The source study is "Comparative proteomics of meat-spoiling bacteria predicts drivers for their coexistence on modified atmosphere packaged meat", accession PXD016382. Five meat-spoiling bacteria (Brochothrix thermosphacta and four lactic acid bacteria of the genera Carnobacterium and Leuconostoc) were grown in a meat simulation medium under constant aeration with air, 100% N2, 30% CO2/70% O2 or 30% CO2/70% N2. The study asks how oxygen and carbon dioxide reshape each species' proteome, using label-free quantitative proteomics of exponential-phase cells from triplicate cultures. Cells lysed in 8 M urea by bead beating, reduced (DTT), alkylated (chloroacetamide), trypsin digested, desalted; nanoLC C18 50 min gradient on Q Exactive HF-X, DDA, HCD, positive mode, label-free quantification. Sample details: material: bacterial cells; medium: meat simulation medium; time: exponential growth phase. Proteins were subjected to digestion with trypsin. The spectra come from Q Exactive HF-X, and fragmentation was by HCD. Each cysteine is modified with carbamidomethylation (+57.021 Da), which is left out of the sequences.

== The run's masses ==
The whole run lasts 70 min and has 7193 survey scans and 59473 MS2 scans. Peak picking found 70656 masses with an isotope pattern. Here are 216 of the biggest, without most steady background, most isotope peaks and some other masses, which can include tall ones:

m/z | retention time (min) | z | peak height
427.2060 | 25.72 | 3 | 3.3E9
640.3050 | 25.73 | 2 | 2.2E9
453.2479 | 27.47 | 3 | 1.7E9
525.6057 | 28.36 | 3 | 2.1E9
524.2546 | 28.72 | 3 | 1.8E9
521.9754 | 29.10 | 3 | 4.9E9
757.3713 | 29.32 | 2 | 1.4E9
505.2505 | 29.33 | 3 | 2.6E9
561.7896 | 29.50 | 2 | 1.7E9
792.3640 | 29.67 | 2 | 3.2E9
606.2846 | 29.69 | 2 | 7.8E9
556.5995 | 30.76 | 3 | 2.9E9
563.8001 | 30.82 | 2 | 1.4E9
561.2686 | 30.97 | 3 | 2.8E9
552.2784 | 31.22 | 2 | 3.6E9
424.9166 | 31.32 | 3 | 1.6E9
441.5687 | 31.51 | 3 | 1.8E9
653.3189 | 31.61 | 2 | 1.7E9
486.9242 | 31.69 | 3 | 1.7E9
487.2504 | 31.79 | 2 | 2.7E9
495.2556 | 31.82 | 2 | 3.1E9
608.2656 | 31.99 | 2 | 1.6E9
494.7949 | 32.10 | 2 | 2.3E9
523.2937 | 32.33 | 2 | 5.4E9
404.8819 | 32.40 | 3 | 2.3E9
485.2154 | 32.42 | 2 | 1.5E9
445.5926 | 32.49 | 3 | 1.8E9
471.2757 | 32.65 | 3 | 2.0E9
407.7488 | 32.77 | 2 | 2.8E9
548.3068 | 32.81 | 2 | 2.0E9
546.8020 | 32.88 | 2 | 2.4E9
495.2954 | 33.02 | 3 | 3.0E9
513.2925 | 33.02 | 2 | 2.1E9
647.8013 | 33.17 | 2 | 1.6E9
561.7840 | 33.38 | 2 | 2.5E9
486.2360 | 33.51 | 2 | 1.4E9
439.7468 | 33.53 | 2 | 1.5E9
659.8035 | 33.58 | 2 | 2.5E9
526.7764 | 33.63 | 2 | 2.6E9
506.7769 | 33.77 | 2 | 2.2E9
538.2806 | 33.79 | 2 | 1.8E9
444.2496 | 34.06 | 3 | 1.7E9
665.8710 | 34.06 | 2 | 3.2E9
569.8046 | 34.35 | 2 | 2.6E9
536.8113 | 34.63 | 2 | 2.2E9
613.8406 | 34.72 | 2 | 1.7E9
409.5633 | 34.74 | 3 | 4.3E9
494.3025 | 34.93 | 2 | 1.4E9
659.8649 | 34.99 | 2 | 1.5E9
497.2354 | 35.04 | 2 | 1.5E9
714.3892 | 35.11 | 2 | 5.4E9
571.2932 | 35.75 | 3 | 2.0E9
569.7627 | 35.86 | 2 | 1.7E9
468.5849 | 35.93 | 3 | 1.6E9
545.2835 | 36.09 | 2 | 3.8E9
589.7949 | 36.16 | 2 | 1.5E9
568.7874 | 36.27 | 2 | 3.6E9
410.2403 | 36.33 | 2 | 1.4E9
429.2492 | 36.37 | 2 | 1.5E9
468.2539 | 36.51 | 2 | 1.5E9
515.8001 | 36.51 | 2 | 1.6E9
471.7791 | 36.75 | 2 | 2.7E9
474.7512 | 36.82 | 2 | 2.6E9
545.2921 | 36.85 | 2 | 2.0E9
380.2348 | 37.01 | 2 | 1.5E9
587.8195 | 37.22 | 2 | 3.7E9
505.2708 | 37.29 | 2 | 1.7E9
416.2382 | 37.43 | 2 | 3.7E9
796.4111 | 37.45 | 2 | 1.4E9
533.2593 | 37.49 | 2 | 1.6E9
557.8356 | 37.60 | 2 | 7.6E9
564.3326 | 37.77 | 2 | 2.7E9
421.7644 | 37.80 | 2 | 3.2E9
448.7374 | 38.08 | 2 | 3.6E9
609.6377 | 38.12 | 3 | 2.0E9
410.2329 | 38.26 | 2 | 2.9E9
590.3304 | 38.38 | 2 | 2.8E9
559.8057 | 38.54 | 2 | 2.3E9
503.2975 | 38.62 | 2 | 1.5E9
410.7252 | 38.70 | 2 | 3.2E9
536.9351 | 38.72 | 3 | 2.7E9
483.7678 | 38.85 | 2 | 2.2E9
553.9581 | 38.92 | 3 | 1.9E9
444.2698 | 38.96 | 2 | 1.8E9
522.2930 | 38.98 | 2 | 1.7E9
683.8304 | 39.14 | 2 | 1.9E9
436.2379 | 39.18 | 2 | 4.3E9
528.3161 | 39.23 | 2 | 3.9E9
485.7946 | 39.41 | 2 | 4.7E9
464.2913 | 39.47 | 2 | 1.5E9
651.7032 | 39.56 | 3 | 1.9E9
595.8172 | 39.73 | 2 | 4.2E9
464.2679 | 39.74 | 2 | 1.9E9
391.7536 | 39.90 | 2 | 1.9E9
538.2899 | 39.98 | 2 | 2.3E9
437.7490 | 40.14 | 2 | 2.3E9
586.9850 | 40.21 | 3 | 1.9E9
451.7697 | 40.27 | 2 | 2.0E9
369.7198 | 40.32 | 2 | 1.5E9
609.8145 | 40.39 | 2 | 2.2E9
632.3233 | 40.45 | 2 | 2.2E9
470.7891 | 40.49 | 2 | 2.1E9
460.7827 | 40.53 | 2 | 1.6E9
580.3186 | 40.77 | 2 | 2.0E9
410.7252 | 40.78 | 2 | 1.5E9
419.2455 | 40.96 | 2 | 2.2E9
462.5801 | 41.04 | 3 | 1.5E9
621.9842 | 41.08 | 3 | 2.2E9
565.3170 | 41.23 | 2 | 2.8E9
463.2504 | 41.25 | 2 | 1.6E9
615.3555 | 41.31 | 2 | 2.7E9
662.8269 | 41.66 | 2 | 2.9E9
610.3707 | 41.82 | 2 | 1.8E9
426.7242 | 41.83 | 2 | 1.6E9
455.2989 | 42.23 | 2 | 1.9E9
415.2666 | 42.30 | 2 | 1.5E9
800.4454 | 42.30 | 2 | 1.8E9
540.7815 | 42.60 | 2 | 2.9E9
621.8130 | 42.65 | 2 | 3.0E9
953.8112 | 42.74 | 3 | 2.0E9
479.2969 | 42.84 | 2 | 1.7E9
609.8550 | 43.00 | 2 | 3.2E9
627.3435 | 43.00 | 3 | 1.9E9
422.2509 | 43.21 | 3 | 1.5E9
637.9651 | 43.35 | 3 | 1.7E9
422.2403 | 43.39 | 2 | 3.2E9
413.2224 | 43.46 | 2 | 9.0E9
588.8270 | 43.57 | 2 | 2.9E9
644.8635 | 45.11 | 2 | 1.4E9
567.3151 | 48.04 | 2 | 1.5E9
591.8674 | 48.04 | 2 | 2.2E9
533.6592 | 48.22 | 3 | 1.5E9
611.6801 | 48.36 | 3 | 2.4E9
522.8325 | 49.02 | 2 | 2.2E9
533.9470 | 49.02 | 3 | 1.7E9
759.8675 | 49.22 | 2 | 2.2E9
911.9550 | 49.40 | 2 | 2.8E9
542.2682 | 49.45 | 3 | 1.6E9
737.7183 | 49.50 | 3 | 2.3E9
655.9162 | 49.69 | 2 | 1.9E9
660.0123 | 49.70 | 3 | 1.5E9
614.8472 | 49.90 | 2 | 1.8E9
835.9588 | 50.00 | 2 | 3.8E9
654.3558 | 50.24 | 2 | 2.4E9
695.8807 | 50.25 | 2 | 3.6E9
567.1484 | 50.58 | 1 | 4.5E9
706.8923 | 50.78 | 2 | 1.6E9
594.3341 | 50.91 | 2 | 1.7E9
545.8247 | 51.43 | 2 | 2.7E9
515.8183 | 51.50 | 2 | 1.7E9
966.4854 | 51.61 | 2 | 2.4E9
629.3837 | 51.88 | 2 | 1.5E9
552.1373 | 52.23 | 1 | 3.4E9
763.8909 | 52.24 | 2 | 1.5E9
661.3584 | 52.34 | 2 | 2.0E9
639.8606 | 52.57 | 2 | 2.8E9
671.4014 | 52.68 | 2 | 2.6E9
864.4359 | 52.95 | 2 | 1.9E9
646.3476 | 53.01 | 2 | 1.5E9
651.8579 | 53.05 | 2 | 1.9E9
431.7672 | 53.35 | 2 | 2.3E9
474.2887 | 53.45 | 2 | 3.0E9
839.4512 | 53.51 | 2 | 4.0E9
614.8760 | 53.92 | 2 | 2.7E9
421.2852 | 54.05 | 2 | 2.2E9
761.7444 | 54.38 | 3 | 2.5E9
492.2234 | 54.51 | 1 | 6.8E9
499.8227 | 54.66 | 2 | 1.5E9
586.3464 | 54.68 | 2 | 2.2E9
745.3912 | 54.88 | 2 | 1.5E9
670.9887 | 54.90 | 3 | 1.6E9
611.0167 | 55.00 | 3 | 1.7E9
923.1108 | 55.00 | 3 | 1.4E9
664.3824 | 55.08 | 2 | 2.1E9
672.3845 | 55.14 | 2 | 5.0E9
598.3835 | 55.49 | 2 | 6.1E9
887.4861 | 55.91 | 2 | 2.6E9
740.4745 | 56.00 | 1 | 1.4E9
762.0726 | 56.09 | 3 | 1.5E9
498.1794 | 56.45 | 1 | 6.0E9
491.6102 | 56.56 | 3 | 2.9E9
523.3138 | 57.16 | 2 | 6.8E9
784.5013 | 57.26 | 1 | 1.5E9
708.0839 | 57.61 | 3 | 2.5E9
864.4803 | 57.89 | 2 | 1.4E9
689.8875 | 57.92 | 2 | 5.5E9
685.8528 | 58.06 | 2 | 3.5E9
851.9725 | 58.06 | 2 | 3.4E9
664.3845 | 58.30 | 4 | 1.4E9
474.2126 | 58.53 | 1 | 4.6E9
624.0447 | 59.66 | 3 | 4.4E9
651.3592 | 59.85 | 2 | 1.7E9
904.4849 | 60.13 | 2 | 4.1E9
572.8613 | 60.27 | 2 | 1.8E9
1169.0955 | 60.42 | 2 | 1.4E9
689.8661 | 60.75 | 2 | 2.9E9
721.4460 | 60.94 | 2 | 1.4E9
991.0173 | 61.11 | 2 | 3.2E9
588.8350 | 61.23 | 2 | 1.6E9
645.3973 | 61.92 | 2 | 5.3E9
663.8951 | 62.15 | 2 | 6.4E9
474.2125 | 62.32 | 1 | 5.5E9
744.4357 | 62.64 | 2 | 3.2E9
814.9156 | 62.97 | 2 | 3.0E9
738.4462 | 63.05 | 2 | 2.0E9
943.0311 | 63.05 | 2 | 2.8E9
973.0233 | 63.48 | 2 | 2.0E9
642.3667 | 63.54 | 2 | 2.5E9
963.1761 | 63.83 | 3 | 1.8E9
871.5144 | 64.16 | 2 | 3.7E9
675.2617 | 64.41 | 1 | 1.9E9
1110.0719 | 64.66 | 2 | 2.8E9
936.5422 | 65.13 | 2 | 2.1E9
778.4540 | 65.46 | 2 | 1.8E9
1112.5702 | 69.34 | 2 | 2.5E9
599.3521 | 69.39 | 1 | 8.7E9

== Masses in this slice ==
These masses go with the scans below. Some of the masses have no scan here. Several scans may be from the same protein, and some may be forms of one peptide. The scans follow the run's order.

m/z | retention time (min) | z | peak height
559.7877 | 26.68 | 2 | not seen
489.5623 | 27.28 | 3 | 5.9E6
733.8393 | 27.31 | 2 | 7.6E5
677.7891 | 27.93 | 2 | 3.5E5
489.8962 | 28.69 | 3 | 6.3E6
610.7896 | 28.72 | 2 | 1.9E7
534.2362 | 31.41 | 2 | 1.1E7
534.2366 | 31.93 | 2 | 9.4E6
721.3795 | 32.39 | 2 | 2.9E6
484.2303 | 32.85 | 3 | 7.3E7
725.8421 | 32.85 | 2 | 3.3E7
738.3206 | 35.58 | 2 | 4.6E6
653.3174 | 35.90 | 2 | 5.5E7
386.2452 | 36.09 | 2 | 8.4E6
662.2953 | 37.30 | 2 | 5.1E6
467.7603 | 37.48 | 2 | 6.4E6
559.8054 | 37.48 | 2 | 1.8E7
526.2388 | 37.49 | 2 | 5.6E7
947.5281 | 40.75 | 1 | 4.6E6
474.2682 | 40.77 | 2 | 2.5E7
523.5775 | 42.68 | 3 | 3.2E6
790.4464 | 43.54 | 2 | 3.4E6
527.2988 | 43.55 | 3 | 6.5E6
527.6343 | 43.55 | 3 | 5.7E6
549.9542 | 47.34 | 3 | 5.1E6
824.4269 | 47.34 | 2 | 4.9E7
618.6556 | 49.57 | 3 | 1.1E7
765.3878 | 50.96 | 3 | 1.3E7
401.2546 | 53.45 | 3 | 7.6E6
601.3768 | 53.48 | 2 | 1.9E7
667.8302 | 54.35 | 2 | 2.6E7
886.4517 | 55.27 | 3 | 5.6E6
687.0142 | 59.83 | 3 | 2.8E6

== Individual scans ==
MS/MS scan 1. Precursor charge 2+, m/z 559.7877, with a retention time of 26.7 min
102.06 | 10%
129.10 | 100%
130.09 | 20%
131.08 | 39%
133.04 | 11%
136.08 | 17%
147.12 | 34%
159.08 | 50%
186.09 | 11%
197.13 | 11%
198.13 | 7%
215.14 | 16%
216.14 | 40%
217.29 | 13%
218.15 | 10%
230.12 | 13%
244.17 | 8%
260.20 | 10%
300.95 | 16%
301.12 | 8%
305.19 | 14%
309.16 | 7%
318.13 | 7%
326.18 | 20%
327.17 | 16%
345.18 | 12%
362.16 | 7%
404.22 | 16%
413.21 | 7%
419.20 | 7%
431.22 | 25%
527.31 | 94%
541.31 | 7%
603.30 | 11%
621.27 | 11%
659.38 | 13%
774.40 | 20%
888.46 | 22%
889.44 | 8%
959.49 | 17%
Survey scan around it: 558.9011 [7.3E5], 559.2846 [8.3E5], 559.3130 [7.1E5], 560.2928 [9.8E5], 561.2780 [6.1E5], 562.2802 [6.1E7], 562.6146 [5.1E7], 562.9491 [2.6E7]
Ions assigned: no ion series assigned
Candidate peptides: none found

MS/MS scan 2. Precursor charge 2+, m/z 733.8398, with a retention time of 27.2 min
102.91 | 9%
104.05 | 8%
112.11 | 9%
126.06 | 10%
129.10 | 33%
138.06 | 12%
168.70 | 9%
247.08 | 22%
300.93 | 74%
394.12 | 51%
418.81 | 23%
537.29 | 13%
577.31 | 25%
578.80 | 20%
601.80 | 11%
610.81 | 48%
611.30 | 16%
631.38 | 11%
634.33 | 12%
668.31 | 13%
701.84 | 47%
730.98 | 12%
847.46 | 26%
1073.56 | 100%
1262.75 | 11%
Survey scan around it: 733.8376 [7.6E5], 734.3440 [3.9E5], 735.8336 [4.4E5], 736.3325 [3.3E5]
Ions assigned: y9 1073.56 | b3 394.12 | y10++ 610.81 | precursor-CH4SO++ 701.84 | y1-H2O 129.10 | y7 847.46 | b2 247.08 | y10-CH4SO++ 578.80 | y9++ 537.29 | y11++ 668.31 | y5 631.38 | y10-H2O++ 601.80 | immonium M 104.05
Candidate peptides:
  MDM(+15.99)PESEENLKK | high
From: GTPase Obg (obgE, A0A2R7ZZN9)

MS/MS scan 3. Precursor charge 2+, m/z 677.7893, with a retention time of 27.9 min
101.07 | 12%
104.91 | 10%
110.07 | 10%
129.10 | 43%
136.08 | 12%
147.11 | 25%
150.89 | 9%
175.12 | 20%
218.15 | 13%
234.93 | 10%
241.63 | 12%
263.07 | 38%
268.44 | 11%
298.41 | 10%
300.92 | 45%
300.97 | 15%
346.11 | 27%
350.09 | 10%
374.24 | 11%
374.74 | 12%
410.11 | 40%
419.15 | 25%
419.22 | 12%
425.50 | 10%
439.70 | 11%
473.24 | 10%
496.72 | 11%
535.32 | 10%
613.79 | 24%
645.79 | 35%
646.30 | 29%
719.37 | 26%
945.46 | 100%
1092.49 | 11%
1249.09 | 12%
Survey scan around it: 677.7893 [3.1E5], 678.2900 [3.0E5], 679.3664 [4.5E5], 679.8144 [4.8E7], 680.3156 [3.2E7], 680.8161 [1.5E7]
Ions assigned: y8 945.46 | y1-H2O 129.10 | b3 410.11 | b2 263.07 | precursor-CH4SO++ 645.79 | b3-CH4SO 346.11 | y6 719.37 | y1 147.11 | y3 374.24 | y9 1092.49 | y8++ 473.24
Candidate peptides:
  M(+15.99)DM(+15.99)PESEENLK | very high
From: GTPase Obg (obgE, A0A2R7ZZN9)

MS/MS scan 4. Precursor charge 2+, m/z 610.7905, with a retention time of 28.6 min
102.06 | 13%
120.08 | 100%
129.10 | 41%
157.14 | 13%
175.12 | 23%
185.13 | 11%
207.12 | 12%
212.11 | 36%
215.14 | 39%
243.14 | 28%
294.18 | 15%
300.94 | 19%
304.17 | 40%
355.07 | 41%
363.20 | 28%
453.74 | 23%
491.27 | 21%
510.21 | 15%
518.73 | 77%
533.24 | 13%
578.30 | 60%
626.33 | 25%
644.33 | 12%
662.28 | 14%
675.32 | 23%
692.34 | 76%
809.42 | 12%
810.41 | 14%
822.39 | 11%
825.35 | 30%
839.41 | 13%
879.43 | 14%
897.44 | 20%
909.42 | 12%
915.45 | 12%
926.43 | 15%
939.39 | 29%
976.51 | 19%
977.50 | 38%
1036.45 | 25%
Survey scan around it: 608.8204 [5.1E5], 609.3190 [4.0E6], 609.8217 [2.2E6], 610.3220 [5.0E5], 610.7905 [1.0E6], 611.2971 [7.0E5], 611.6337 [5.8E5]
Ions assigned: y8++ 518.73 | y2 304.17 | y6 825.35 | y7 939.39 | y8 1036.45 | y1 175.12 | y8-NH3++ 510.21 | y5 662.28 | y4 533.24 | a2 157.14 | immonium E 102.06 | b2 185.13
Candidate peptides:
  IAPNYENDER | very high
From: Methyltransferase type 12 (CKN69_01285, A0A7Z8D0P6)

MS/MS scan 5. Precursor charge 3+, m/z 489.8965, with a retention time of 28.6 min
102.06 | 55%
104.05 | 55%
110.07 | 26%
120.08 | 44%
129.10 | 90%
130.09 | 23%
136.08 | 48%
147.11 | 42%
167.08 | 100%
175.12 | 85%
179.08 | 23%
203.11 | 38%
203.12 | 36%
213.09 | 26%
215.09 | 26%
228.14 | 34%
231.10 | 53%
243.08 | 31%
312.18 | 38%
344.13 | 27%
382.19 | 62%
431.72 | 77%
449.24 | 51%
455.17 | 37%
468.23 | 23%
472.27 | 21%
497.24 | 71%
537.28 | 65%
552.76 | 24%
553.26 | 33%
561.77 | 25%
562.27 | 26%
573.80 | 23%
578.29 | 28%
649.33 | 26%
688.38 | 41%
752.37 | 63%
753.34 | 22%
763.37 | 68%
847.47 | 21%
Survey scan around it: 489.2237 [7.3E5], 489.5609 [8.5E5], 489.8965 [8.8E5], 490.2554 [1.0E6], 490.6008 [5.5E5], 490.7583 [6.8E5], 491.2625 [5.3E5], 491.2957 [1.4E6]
Ions assigned: y9++ 537.28 | immonium M 104.05 | y1 147.11 | y1-NH3 130.09 | y7 847.47
Candidate peptides:
  MDM(+15.99)PESEENLKK isolated at M+1 | low
  M(+15.99)DMPESEENLKK isolated at M+1 | very low
Localization is not certain.
From: GTPase Obg (obgE, A0A2R7ZZN9), if the peptide is right

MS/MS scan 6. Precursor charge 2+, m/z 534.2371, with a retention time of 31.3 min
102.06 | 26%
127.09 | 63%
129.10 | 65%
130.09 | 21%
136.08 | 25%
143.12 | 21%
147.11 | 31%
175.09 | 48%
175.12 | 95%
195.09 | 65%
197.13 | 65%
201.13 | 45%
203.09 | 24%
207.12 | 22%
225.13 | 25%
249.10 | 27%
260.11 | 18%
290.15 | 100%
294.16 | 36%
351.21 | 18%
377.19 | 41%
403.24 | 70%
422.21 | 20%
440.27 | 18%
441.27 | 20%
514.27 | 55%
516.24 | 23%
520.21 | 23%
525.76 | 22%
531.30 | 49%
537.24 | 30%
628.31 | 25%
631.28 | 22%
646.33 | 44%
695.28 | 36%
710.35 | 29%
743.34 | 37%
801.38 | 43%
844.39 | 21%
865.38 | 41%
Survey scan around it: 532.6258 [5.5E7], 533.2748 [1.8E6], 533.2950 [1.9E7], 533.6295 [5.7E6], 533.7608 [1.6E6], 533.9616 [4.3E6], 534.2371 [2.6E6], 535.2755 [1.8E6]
Ions assigned: y1 175.12 | a2 175.09 | y7-CH4SO 801.38 | y7 865.38 | y5 695.28 | immonium E 102.06 | b2 203.09 | y5-CH4SO 631.28
Candidate peptides:
  AMGIDEEM(+15.99)R | very high
From: GTPase Obg (obgE, A0A2R7ZZN9)

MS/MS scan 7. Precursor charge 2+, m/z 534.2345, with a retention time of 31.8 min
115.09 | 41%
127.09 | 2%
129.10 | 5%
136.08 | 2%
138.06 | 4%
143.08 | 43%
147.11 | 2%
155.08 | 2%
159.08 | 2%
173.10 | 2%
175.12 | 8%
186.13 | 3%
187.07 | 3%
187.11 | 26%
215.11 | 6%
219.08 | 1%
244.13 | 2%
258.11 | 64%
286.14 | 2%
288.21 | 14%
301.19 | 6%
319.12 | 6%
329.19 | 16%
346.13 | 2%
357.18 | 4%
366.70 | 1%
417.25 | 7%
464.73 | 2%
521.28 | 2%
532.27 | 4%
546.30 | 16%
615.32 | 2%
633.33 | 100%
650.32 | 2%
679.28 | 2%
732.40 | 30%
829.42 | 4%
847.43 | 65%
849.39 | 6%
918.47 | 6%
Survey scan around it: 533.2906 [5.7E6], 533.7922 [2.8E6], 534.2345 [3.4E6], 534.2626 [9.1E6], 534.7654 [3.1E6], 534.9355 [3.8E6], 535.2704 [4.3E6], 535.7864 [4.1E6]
Ions assigned: y1 175.12 | y7 849.39 | y5 679.28 | b2 219.08
Candidate peptides:
  AM(+15.99)GIDEEMR | moderate
  AMGIDEEM(+15.99)R | very low
Localization is not certain.
From: GTPase Obg (obgE, A0A2R7ZZN9)

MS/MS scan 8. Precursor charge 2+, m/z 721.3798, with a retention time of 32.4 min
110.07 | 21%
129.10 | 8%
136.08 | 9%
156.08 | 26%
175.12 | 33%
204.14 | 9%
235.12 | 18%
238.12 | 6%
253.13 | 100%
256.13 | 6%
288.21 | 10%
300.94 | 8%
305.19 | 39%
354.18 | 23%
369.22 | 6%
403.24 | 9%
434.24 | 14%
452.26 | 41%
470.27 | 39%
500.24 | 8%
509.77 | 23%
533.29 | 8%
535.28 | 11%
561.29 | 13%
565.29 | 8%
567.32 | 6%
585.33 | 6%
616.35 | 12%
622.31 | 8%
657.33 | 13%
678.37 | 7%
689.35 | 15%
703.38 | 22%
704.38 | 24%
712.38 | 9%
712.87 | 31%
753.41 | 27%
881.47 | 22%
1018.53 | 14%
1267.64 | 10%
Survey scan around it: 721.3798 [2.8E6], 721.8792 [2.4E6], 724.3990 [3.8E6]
Ions assigned: y1 175.12 | precursor-NH3++ 712.87 | y6 753.41 | y8++ 509.77 | y7 881.47 | immonium H 110.07 | b6 689.35 | y8 1018.53 | b5 561.29 | y5 616.35 | b11 1267.64 | y3 403.24 | y9-NH3++ 565.29
Candidate peptides:
  (-17.03)-QALQHQHNVLDR | very high
From: Deoxynucleoside kinase (MX635_03970, A0AAW8R714)

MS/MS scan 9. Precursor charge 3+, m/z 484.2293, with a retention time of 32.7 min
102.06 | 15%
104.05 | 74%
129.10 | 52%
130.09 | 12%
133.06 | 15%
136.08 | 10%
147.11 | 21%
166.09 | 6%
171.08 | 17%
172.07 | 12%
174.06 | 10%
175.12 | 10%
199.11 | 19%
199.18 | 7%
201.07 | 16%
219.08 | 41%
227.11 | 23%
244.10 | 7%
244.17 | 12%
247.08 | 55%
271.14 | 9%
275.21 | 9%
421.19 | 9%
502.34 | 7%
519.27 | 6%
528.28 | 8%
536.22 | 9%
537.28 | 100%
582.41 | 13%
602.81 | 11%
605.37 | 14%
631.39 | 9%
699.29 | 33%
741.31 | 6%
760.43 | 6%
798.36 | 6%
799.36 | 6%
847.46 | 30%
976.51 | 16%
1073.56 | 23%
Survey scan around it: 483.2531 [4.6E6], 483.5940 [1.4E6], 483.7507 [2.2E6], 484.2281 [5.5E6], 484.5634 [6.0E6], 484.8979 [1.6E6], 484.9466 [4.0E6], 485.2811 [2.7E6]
Relative to scan 2, the neutral mass is about 16.00 Da lighter. Recurring here: that scan's b2, y5, y7, y9 and y9++. Shifted by that mass, divided by the ion's charge: that scan's y10++ to 602.81.
Ions assigned: y9++ 537.28 | immonium M 104.05 | b2 247.08 | y1-H2O 129.10 | a2 219.08 | y7 847.46 | int. PE 227.11 | y9 1073.56 | y1 147.11 | int. PE-CO 199.11 | y8 976.51 | immonium E 102.06 | y1-NH3 130.09 | y10++ 602.81 | y5 631.39 | y2 275.21 | y9-H2O++ 528.28 | y4 502.34 | int. EN 244.10 | y6 760.43
Candidate peptides:
  MDMPESEENLKK | very high
From: GTPase Obg (obgE, A0A2R7ZZN9)
Another precursor seems to contribute: NGVYDMDR/2 at m/z 485.21, with b2 172.07 | y1 175.12 | b3 271.14 | y3 421.19 | y4 536.22 | y5 699.29

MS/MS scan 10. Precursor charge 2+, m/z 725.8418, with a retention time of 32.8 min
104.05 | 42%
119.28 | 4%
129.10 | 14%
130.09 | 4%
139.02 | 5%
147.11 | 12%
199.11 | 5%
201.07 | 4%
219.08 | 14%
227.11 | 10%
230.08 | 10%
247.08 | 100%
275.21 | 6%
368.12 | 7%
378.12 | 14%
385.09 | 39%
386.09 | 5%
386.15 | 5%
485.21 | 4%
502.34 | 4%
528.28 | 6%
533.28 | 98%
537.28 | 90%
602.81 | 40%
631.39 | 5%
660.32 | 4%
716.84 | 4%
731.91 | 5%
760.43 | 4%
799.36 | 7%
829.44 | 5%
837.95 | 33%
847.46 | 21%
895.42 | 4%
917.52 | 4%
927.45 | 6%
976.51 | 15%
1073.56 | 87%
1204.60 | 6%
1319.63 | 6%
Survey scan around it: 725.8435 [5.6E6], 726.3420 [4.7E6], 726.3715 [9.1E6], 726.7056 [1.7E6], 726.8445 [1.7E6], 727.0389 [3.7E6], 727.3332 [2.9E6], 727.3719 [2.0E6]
Same neutral mass as scan 9, in a different charge state and at about the same time. Recurring here: that scan's y4, y5, y6, y7, y8, y9, y9++ and y10++.
Ions assigned: b2 247.08 | y9++ 537.28 | y9 1073.56 | immonium M 104.05 | y10++ 602.81 | y7 847.46 | y8 976.51 | y1-H2O 129.10 | a2 219.08 | b3 378.12 | y1 147.11 | int. PE 227.11 | y2 275.21 | y10 1204.60 | y9-H2O++ 528.28 | y11 1319.63 | y5 631.39 | int. PE-CO 199.11 | y1-NH3 130.09 | y4 502.34 | y6 760.43 | y11++ 660.32 | precursor-H2O++ 716.84
Candidate peptides:
  MDMPESEENLKK | very high
From: GTPase Obg (obgE, A0A2R7ZZN9)

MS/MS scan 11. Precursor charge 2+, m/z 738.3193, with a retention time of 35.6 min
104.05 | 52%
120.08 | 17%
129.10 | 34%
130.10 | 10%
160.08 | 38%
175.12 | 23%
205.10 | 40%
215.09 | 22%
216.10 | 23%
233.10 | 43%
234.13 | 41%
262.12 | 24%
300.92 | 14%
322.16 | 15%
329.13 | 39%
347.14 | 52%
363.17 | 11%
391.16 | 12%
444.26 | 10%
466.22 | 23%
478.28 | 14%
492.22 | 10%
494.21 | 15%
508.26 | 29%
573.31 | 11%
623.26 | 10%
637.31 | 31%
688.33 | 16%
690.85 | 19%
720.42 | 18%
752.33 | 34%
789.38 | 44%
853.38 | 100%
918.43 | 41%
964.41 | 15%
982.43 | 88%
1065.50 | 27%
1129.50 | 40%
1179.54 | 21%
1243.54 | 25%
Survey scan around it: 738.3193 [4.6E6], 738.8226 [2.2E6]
Ions assigned: y7 853.38 | y8 982.43 | b3 347.14 | immonium M 104.05 | y7-CH4SO 789.38 | b2 233.10 | int. NF-CO 234.13 | y8-CH4SO 918.43 | y9 1129.50 | a2 205.10 | b3-H2O 329.13 | y6 752.33 | y5 637.31 | y4 508.26 | y9-CH4SO 1065.50 | y10 1243.54 | int. NF 262.12 | y1 175.12 | int. TN 216.10 | a4 466.22 | b2-H2O 215.09 | y10-CH4SO 1179.54 | immonium F 120.08 | y6-CH4SO 688.33 | y2 322.16 | b4 494.21 | y8-H2O 964.41 | y5-CH4SO 573.31 | int. TNF 363.17 | y4-CH4SO 444.26 | b5 623.26 | int. TNFE 492.22
Candidate peptides:
  MTNFETDESVM(+15.99)R | very high
From: GTPase Obg (obgE, A0A2R7ZZN9)

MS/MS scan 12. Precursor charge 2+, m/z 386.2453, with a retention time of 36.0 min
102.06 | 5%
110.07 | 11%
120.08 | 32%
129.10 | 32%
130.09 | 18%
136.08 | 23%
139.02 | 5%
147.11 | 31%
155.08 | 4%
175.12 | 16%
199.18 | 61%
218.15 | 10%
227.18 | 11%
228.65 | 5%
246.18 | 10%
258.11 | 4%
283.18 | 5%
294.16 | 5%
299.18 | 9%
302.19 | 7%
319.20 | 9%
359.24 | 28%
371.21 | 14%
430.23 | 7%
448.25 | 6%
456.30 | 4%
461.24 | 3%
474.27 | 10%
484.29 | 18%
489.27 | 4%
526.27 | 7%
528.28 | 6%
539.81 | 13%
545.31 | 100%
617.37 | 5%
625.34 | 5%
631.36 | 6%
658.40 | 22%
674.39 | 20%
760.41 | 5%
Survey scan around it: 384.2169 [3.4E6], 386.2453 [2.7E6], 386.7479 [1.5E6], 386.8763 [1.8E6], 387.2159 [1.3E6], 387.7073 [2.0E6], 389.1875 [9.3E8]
Ions assigned: y5 545.31 | a2 199.18 | y3 359.24 | y6 658.40 | y1 175.12 | b2 227.18 | y4 474.27 | y5-NH3 528.28 | int. ADA 258.11
Candidate peptides:
  IIADAIR | very high
From: Methyltransferase type 12 (CKN69_01285, A0A7Z8D0P6)

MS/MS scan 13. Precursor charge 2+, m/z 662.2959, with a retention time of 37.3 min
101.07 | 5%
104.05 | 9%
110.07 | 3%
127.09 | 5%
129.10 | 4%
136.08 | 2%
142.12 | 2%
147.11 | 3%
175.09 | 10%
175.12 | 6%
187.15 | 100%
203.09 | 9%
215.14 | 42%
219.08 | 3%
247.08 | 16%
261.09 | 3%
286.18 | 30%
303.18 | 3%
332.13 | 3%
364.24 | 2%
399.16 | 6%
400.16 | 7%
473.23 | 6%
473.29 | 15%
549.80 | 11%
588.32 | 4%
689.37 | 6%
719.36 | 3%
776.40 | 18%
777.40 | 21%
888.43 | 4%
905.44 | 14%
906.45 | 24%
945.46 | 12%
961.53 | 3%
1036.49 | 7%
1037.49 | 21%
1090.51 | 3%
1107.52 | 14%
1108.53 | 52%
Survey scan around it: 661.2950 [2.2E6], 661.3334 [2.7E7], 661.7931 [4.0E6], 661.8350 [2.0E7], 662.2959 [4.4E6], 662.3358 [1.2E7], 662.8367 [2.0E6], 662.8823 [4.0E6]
Ions assigned: b2 247.08 | y8 945.46 | immonium M 104.05 | y8++ 473.23 | y1-H2O 129.10 | y6 719.36 | y1 147.11 | a2 219.08
Candidate peptides:
  MDMPESEENLK isolated at M+1 | moderate
From: GTPase Obg (obgE, A0A2R7ZZN9), if the peptide is right

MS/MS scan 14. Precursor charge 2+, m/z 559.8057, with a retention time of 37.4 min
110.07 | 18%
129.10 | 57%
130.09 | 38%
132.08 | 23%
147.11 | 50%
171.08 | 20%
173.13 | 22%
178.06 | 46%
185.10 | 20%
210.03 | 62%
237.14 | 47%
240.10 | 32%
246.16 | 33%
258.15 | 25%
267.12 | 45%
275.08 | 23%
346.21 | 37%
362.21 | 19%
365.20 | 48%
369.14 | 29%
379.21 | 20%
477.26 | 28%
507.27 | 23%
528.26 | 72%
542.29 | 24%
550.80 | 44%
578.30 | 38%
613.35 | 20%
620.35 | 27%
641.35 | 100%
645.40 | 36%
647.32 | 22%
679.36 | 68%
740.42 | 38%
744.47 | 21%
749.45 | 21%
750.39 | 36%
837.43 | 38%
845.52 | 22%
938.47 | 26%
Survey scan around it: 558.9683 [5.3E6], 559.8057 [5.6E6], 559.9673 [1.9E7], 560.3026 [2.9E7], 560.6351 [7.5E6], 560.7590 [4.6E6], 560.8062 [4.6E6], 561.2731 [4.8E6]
Ions assigned: y1 147.11 | precursor-H2O++ 550.80 | y1-NH3 130.09 | b2-NH3 240.10 | b3-NH3 369.14 | y5 620.35 | y4 507.27 | y3 379.21
Candidate peptides:
  QQELIQTMK | very high
From: Methyltransferase type 12 (CKN69_01285, A0A7Z8D0P6)

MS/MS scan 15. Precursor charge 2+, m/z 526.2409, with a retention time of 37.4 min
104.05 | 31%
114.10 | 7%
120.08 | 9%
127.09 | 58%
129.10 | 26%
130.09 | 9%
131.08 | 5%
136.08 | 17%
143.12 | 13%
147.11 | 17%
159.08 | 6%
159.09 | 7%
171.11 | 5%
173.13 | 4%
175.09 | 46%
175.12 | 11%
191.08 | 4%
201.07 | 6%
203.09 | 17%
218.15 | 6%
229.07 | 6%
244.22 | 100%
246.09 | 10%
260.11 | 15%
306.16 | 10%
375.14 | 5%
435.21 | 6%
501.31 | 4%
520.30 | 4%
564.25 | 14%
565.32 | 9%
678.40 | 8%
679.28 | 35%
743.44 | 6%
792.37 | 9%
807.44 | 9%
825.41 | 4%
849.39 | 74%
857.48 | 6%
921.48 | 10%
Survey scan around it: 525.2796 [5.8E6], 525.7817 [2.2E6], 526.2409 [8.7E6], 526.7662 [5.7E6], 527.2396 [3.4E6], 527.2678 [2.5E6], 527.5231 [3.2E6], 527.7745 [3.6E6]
Against scan 6, this peptide measures about 15.99 Da lighter. The peaks in common include scan 6's b2 and y1. Moved by the same mass: scan 6's y5 to 679.28, y7 to 849.39.
Ions assigned: y7 849.39 | a2 175.09 | y5 679.28 | immonium M 104.05 | b2 203.09 | b3 260.11 | y4 564.25 | int. GI-CO 143.12 | y1 175.12 | y2 306.16 | y6 792.37 | y3 435.21 | int. GI 171.11
Candidate peptides:
  AMGIDEEMR | very high
From: GTPase Obg (obgE, A0A2R7ZZN9)

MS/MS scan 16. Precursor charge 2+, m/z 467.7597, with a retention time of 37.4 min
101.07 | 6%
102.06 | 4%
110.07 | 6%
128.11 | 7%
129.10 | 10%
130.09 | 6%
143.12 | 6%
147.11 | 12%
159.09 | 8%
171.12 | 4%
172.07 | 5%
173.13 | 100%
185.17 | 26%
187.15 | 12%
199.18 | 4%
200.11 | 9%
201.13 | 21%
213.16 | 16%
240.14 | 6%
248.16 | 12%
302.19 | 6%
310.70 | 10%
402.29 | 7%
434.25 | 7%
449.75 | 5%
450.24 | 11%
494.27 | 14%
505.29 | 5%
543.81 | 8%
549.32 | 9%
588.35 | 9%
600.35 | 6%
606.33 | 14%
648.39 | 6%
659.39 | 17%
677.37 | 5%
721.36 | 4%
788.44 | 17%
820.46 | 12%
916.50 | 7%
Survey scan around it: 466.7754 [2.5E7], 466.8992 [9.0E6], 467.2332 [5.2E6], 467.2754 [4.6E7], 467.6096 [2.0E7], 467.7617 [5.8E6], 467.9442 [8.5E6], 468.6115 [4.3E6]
Ions assigned: b5-H2O 494.27 | y1 147.11 | y1-NH3 130.09 | b2 172.07
Candidate peptides:
  GNIQVFEK | high
From: Methyltransferase type 12 (CKN69_01285, A0A7Z8D0P6)

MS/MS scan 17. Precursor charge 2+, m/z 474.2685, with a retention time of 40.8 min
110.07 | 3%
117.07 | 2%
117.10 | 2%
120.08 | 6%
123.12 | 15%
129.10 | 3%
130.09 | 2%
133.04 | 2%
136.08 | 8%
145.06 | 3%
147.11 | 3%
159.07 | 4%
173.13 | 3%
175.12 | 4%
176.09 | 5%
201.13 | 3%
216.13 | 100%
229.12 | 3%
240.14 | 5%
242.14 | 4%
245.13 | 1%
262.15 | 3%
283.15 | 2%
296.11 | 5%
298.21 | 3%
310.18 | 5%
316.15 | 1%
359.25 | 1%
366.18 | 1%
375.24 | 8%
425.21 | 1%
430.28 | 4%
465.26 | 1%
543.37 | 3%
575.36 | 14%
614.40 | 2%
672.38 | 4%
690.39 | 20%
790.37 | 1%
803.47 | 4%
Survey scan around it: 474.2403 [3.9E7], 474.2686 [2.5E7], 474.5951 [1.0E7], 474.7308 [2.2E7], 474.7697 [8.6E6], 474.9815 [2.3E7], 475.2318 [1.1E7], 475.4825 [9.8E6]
Ions assigned: y6 690.39 | y5 575.36 | y3 375.24 | b3-H2O 240.14 | y6-H2O 672.38 | y1 175.12 | y7 803.47 | y2 262.15 | b2 145.06 | a2 117.07 | y2-NH3 245.13 | precursor-H2O++ 465.26 | int. SLD 316.15
Candidate peptides:
  GSLDTVLSR | very high
From: Deoxynucleoside kinase (MX635_03970, A0AAW8R714)

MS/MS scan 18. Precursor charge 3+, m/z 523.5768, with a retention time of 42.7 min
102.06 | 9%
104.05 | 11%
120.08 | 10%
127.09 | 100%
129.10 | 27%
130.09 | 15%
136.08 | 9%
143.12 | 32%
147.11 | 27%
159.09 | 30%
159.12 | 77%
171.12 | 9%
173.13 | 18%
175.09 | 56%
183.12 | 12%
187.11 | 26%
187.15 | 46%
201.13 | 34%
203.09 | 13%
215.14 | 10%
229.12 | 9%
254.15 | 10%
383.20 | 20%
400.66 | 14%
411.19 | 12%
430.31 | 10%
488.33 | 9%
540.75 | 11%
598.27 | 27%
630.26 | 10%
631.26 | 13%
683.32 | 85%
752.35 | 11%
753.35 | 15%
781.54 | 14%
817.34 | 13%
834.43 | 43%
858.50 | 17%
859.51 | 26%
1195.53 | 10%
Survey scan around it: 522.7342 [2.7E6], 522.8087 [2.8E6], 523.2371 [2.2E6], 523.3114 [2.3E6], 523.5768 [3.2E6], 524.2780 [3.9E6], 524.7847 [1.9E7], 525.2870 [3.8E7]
Ions assigned: y12++ 683.32 | a2 175.09 | y2-NH3 201.13 | y1 147.11 | y1-H2O 129.10 | y10++ 598.27 | y1-NH3 130.09 | b2 203.09 | immonium M 104.05 | y9++ 540.75 | y10 1195.53 | immonium E 102.06
Candidate peptides:
  AMGIDEEMREMGAK isolated at M+1 | high
From: GTPase Obg (obgE, A0A2R7ZZN9)

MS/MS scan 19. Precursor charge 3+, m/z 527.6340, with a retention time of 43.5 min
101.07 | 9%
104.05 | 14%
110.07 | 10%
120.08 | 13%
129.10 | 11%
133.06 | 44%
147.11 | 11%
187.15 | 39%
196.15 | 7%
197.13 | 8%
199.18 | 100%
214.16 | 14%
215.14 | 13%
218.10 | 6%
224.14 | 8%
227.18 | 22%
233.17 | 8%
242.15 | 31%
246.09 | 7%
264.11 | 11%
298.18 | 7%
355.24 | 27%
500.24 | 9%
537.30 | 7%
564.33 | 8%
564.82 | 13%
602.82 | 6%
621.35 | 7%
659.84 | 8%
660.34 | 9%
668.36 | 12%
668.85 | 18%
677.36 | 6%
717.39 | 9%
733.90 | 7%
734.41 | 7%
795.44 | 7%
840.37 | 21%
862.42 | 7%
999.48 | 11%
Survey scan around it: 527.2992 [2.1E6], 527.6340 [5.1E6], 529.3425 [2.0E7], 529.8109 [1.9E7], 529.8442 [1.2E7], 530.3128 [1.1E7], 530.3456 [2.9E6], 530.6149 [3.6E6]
Ions assigned: a2 199.18 | y1 133.06 | int. IQ 242.15 | b3 355.24 | b2 227.18 | y11-NH3++ 668.85 | immonium M 104.05 | int. IQ-CO 214.16 | y11-H2O++ 668.36 | y2 264.11 | y8 999.48 | immonium H 110.07 | y8++ 500.24 | immonium Q 101.07 | y2-H2O 246.09 | y7 862.42 | y12++ 733.90 | y11++ 677.36
Candidate peptides:
  IIQLIHNKLENMN isolated at M+1 | very high
From: Deoxynucleoside kinase (MX635_03970, A0AAW8R714)

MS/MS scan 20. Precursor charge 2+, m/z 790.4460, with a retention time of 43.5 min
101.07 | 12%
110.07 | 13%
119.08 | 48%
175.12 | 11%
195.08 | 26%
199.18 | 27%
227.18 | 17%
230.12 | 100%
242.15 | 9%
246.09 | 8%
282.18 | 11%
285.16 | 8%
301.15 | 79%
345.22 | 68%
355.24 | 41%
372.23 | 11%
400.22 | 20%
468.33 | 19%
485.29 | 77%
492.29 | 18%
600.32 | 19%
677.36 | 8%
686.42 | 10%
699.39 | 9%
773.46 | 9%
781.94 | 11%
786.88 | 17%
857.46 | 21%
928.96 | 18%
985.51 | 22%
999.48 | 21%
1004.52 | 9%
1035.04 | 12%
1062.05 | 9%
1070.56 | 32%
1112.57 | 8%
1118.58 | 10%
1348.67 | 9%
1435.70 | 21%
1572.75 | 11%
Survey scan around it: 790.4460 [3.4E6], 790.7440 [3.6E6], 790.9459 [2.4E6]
Ions assigned: b3 355.24 | a2 199.18 | y8 999.48 | b4 468.33 | b2 227.18 | immonium H 110.07 | immonium Q 101.07 | precursor-NH3++ 781.94 | y2-H2O 246.09 | y11++ 677.36 | y9 1112.57
Candidate peptides:
  IIQLIHNKLENMN | high
From: Deoxynucleoside kinase (MX635_03970, A0AAW8R714)

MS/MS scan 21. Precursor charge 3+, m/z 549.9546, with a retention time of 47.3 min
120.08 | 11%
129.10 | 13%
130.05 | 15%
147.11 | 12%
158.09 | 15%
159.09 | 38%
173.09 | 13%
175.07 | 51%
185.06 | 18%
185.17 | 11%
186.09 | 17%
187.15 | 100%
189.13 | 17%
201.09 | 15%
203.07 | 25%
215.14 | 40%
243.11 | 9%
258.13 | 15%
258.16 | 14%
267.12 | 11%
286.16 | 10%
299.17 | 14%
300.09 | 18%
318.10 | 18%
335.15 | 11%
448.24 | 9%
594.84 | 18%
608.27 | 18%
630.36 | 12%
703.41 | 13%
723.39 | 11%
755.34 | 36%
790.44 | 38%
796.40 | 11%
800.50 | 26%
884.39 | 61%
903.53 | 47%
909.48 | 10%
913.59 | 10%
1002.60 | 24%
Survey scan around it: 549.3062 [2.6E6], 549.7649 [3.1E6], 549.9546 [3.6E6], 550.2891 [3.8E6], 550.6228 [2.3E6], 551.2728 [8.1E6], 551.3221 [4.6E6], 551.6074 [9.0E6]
Ions assigned: a2 175.07 | y8 903.53 | immonium W 159.09 | y7 790.44 | b2 203.07 | y9 1002.60 | b2-H2O 185.06 | b3 318.10 | y10++ 594.84 | b3-H2O 300.09 | y6 703.41 | y1-H2O 129.10 | y11++ 630.36 | y1 147.11 | y13++ 723.39
Candidate peptides:
  DSDAAWVLSGEKLEK | very high
From: GTPase Obg (obgE, A0A2R7ZZN9)
Another precursor seems to contribute: TLEFCICR/2 at m/z 549.76, with b2 215.14 | y2 335.15 | y3 448.24 | y4 608.27 | y5 755.34 | y6 884.39

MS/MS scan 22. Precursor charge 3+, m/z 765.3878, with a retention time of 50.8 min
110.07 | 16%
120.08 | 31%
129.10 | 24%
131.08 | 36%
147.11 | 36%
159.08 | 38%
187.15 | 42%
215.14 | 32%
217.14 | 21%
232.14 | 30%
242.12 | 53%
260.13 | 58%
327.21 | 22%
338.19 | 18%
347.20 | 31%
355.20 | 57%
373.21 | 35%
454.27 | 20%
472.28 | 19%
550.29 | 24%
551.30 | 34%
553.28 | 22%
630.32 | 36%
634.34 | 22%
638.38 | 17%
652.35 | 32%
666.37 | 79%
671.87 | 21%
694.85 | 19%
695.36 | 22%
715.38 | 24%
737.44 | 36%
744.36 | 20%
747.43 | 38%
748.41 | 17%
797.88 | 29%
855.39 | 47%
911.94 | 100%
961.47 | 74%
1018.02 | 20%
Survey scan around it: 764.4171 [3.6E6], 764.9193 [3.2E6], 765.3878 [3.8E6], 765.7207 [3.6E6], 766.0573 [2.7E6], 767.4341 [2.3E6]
Ions assigned: y16++ 911.94 | y17++ 961.47 | b3 260.13 | b4-H2O 355.20 | b3-H2O 242.12 | y15++ 855.39 | int. TL-CO 187.15 | b2 159.08 | y6 630.32 | y1 147.11 | a2 131.08 | b4 373.21 | int. TL 215.14 | y3 347.20 | y14++ 797.88 | y1-H2O 129.10 | y18++ 1018.02 | b5-H2O 454.27 | y7 744.36 | b5 472.28 | immonium H 110.07
Candidate peptides:
  SATLVIDIDQHDLENPADAEK | very high
From: Deoxynucleoside kinase (MX635_03970, A0AAW8R714)

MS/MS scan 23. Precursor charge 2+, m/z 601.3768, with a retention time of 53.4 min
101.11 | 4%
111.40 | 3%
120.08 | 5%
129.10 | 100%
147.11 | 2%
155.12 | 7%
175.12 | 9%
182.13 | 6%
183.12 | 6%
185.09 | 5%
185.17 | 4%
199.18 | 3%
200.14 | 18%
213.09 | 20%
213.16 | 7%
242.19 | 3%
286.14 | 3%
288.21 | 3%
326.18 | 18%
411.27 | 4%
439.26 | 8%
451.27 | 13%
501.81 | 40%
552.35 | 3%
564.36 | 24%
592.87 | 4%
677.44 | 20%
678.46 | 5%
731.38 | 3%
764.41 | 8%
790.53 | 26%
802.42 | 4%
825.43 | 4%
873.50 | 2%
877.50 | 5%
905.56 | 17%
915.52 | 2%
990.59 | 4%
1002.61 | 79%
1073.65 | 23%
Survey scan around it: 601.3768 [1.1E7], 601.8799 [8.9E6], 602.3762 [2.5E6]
Ions assigned: y8 1002.61 | y8++ 501.81 | y6 790.53 | y4 564.36 | y9 1073.65 | int. PD 213.09 | y5 677.44 | int. PDL 326.18 | b2 200.14 | y7 905.56 | y3 451.27 | y1 175.12 | int. PDLL 439.26 | b2-NH3 183.12 | b2-H2O 182.13 | int. PD-CO 185.09 | a1 101.11 | precursor-NH3++ 592.87 | int. PDLLI 552.35 | y2 288.21
Candidate peptides:
  KAPDLLIYLR | very high
From: Deoxynucleoside kinase (MX635_03970, A0AAW8R714)

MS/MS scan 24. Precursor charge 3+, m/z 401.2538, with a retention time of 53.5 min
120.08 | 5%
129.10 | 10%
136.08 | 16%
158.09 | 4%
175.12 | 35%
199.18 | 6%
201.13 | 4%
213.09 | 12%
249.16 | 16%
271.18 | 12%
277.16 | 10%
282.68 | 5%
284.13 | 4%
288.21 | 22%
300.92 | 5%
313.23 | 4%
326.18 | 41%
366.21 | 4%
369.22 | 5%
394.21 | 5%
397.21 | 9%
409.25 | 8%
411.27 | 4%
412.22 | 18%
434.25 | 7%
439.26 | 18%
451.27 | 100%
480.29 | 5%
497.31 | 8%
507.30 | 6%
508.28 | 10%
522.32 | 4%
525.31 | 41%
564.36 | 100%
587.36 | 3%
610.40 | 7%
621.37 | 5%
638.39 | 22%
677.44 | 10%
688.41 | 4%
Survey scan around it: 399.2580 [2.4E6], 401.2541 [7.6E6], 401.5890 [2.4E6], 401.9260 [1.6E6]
Same neutral mass as scan 23, in a different charge state and at about the same time. The peaks in common include scan 23's y1, y2, y3, y4 and y5.
Ions assigned: y4 564.36 | y3 451.27 | int. PDL 326.18 | b5 525.31 | y1 175.12 | b6 638.39 | y2 288.21 | int. PDLL 439.26 | b4 412.22 | int. IY-CO 249.16 | immonium Y 136.08 | y2-NH3 271.18 | int. PD 213.09 | int. IY 277.16 | b5-NH3 508.28 | y5 677.44 | int. APDL 397.21 | a5 497.31 | a6 610.40 | y3-NH3 434.25 | b5-H2O 507.30 | y4++ 282.68 | b4-H2O 394.21 | b6-NH3 621.37 | y1-NH3 158.09 | int. APD 284.13
Candidate peptides:
  KAPDLLIYLR | very high
From: Deoxynucleoside kinase (MX635_03970, A0AAW8R714)

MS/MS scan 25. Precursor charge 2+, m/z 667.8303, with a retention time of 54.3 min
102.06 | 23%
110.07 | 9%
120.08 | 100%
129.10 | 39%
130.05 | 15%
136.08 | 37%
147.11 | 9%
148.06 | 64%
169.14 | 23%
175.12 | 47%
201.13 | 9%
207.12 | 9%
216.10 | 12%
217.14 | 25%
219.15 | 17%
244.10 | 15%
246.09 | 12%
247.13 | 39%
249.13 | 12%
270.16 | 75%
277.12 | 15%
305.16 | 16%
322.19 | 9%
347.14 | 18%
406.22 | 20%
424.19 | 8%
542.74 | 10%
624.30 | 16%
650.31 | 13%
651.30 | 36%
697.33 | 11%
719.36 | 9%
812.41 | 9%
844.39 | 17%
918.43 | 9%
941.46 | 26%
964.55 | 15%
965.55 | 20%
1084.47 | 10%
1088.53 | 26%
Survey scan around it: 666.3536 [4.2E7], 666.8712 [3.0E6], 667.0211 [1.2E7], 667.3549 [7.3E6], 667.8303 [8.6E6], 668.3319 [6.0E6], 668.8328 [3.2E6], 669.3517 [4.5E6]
Ions assigned: immonium F 120.08 | y1 148.06 | y2 247.13 | immonium Y 136.08 | b8 1088.53 | b7 941.46 | a2 217.14 | immonium E 102.06 | y1-H2O 130.05 | b6 812.41 | int. FEF 424.19
Candidate peptides:
  IMKYEFEFVE | high
From: GTPase Obg (obgE, A0A2R7ZZN9)

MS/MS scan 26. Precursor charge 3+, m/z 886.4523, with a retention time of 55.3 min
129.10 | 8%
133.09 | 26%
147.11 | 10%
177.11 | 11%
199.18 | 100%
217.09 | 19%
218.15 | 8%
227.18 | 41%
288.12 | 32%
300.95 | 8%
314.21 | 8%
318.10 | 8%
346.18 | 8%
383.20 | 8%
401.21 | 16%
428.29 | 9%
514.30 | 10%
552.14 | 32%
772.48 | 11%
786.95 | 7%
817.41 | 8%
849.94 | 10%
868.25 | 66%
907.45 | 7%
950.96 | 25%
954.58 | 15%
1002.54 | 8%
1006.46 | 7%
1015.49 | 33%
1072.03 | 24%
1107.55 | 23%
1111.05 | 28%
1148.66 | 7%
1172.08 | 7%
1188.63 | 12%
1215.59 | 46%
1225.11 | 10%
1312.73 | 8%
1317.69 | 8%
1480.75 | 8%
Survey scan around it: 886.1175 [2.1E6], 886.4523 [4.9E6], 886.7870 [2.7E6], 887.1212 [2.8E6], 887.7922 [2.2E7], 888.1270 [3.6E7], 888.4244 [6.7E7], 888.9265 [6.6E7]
Ions assigned: a2 199.18 | y21++ 1215.59 | b2 227.18 | y17++ 1015.49 | int. SEA 288.12 | y16++ 950.96 | y18++ 1072.03 | y19++ 1107.55 | int. SE 217.09 | int. ISEA 401.21 | y10 1188.63 | y6 772.48 | b5 514.30 | y14++ 849.94 | y1 147.11 | y8 1002.54 | y11 1317.69 | b3 314.21 | y12 1480.75 | y1-H2O 129.10 | y15++ 907.45 | y20++ 1172.08
Candidate peptides:
  LISEALESDAFYESVDDNRILEK isolated at M+1 | very high
From: Deoxynucleoside kinase (MX635_03970, A0AAW8R714)

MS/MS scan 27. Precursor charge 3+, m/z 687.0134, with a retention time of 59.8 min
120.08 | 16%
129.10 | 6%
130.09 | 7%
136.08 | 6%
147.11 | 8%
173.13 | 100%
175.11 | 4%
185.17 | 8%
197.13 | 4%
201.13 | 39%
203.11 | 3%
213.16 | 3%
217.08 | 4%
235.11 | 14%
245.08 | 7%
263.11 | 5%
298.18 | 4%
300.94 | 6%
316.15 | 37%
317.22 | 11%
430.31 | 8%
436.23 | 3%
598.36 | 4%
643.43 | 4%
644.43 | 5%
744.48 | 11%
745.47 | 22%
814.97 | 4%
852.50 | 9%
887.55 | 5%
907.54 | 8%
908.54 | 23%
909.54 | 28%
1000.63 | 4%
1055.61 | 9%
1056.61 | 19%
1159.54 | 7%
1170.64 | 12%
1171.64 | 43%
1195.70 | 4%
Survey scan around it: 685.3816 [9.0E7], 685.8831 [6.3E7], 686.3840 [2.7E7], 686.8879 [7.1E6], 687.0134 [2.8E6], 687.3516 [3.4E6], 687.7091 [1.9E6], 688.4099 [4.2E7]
Ions assigned: immonium F 120.08 | y8 852.50 | y1 147.11 | y1-NH3 130.09 | b2 245.08 | a2 217.08 | y11 1195.70
Candidate peptides:
  DEFEDDIPVFPISAISHK | low
From: GTPase Obg (obgE, A0A2R7ZZN9), if the peptide is right

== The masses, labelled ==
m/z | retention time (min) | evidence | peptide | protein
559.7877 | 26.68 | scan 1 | unassigned | -
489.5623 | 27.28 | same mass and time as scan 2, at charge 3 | MDM(+15.99)PESEENLKK | obgE
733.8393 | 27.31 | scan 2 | MDM(+15.99)PESEENLKK | obgE
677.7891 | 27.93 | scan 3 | M(+15.99)DM(+15.99)PESEENLK | obgE
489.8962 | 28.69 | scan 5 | MDM(+15.99)PESEENLKK isolated at M+1 (only a guess) | obgE, if the peptide is right
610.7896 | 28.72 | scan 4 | IAPNYENDER | Methyltransferase type 12 (A0A7Z8D0P6)
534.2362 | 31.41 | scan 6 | AMGIDEEM(+15.99)R | obgE
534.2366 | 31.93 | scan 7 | AM(+15.99)GIDEEMR (site uncertain) | obgE
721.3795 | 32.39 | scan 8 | (-17.03)-QALQHQHNVLDR | Deoxynucleoside kinase (A0AAW8R714)
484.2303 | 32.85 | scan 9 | MDMPESEENLKK | obgE
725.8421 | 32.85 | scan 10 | MDMPESEENLKK | obgE
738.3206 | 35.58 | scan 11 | MTNFETDESVM(+15.99)R | obgE
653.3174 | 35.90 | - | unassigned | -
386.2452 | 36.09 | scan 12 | IIADAIR | Methyltransferase type 12 (A0A7Z8D0P6)
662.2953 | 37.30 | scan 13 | MDMPESEENLK isolated at M+1 (uncertain) | obgE, if the peptide is right
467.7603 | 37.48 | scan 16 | GNIQVFEK | Methyltransferase type 12 (A0A7Z8D0P6)
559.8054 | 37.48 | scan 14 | QQELIQTMK | Methyltransferase type 12 (A0A7Z8D0P6)
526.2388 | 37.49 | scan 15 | AMGIDEEMR | obgE
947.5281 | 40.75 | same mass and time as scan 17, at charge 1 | GSLDTVLSR | Deoxynucleoside kinase (A0AAW8R714)
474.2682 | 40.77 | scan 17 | GSLDTVLSR | Deoxynucleoside kinase (A0AAW8R714)
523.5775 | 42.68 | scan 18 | AMGIDEEMREMGAK isolated at M+1 | obgE
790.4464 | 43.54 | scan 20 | IIQLIHNKLENMN | Deoxynucleoside kinase (A0AAW8R714)
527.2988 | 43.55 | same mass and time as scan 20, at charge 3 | IIQLIHNKLENMN | Deoxynucleoside kinase (A0AAW8R714)
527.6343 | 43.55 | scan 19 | IIQLIHNKLENMN isolated at M+1 | Deoxynucleoside kinase (A0AAW8R714)
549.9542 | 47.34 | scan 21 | DSDAAWVLSGEKLEK | obgE
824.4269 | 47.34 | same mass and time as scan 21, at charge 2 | DSDAAWVLSGEKLEK | obgE
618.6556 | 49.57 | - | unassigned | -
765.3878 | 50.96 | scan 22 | SATLVIDIDQHDLENPADAEK | Deoxynucleoside kinase (A0AAW8R714)
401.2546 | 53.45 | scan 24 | KAPDLLIYLR | Deoxynucleoside kinase (A0AAW8R714)
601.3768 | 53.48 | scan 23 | KAPDLLIYLR | Deoxynucleoside kinase (A0AAW8R714)
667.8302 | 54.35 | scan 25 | IMKYEFEFVE | obgE
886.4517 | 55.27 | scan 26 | LISEALESDAFYESVDDNRILEK isolated at M+1 | Deoxynucleoside kinase (A0AAW8R714)
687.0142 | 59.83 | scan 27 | DEFEDDIPVFPISAISHK (uncertain) | obgE, if the peptide is right

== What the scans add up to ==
- Scans 2, 3, 6, 7, 9, 10, 11, 15, 18, 21 and 25: 7 peptides of GTPase Obg (obgE, A0A2R7ZZN9). These scans cover residues 286-297, 372-386, 390-401, 408-421 and 428-437 of its 437 residues. Scans 5, 13 and 27 may belong here too.
- Scans 4, 12, 14 and 16: 4 peptides of Methyltransferase type 12 (CKN69_01285, A0A7Z8D0P6). These scans cover residues 2-19, 25-31 and 159-167 of its 201 residues.
- Scans 8, 17, 19, 20, 22, 23, 24 and 26: 6 peptides of Deoxynucleoside kinase (MX635_03970, A0AAW8R714). These scans cover residues 25-47, 73-84, 127-145 and 183-216 of its 216 residues.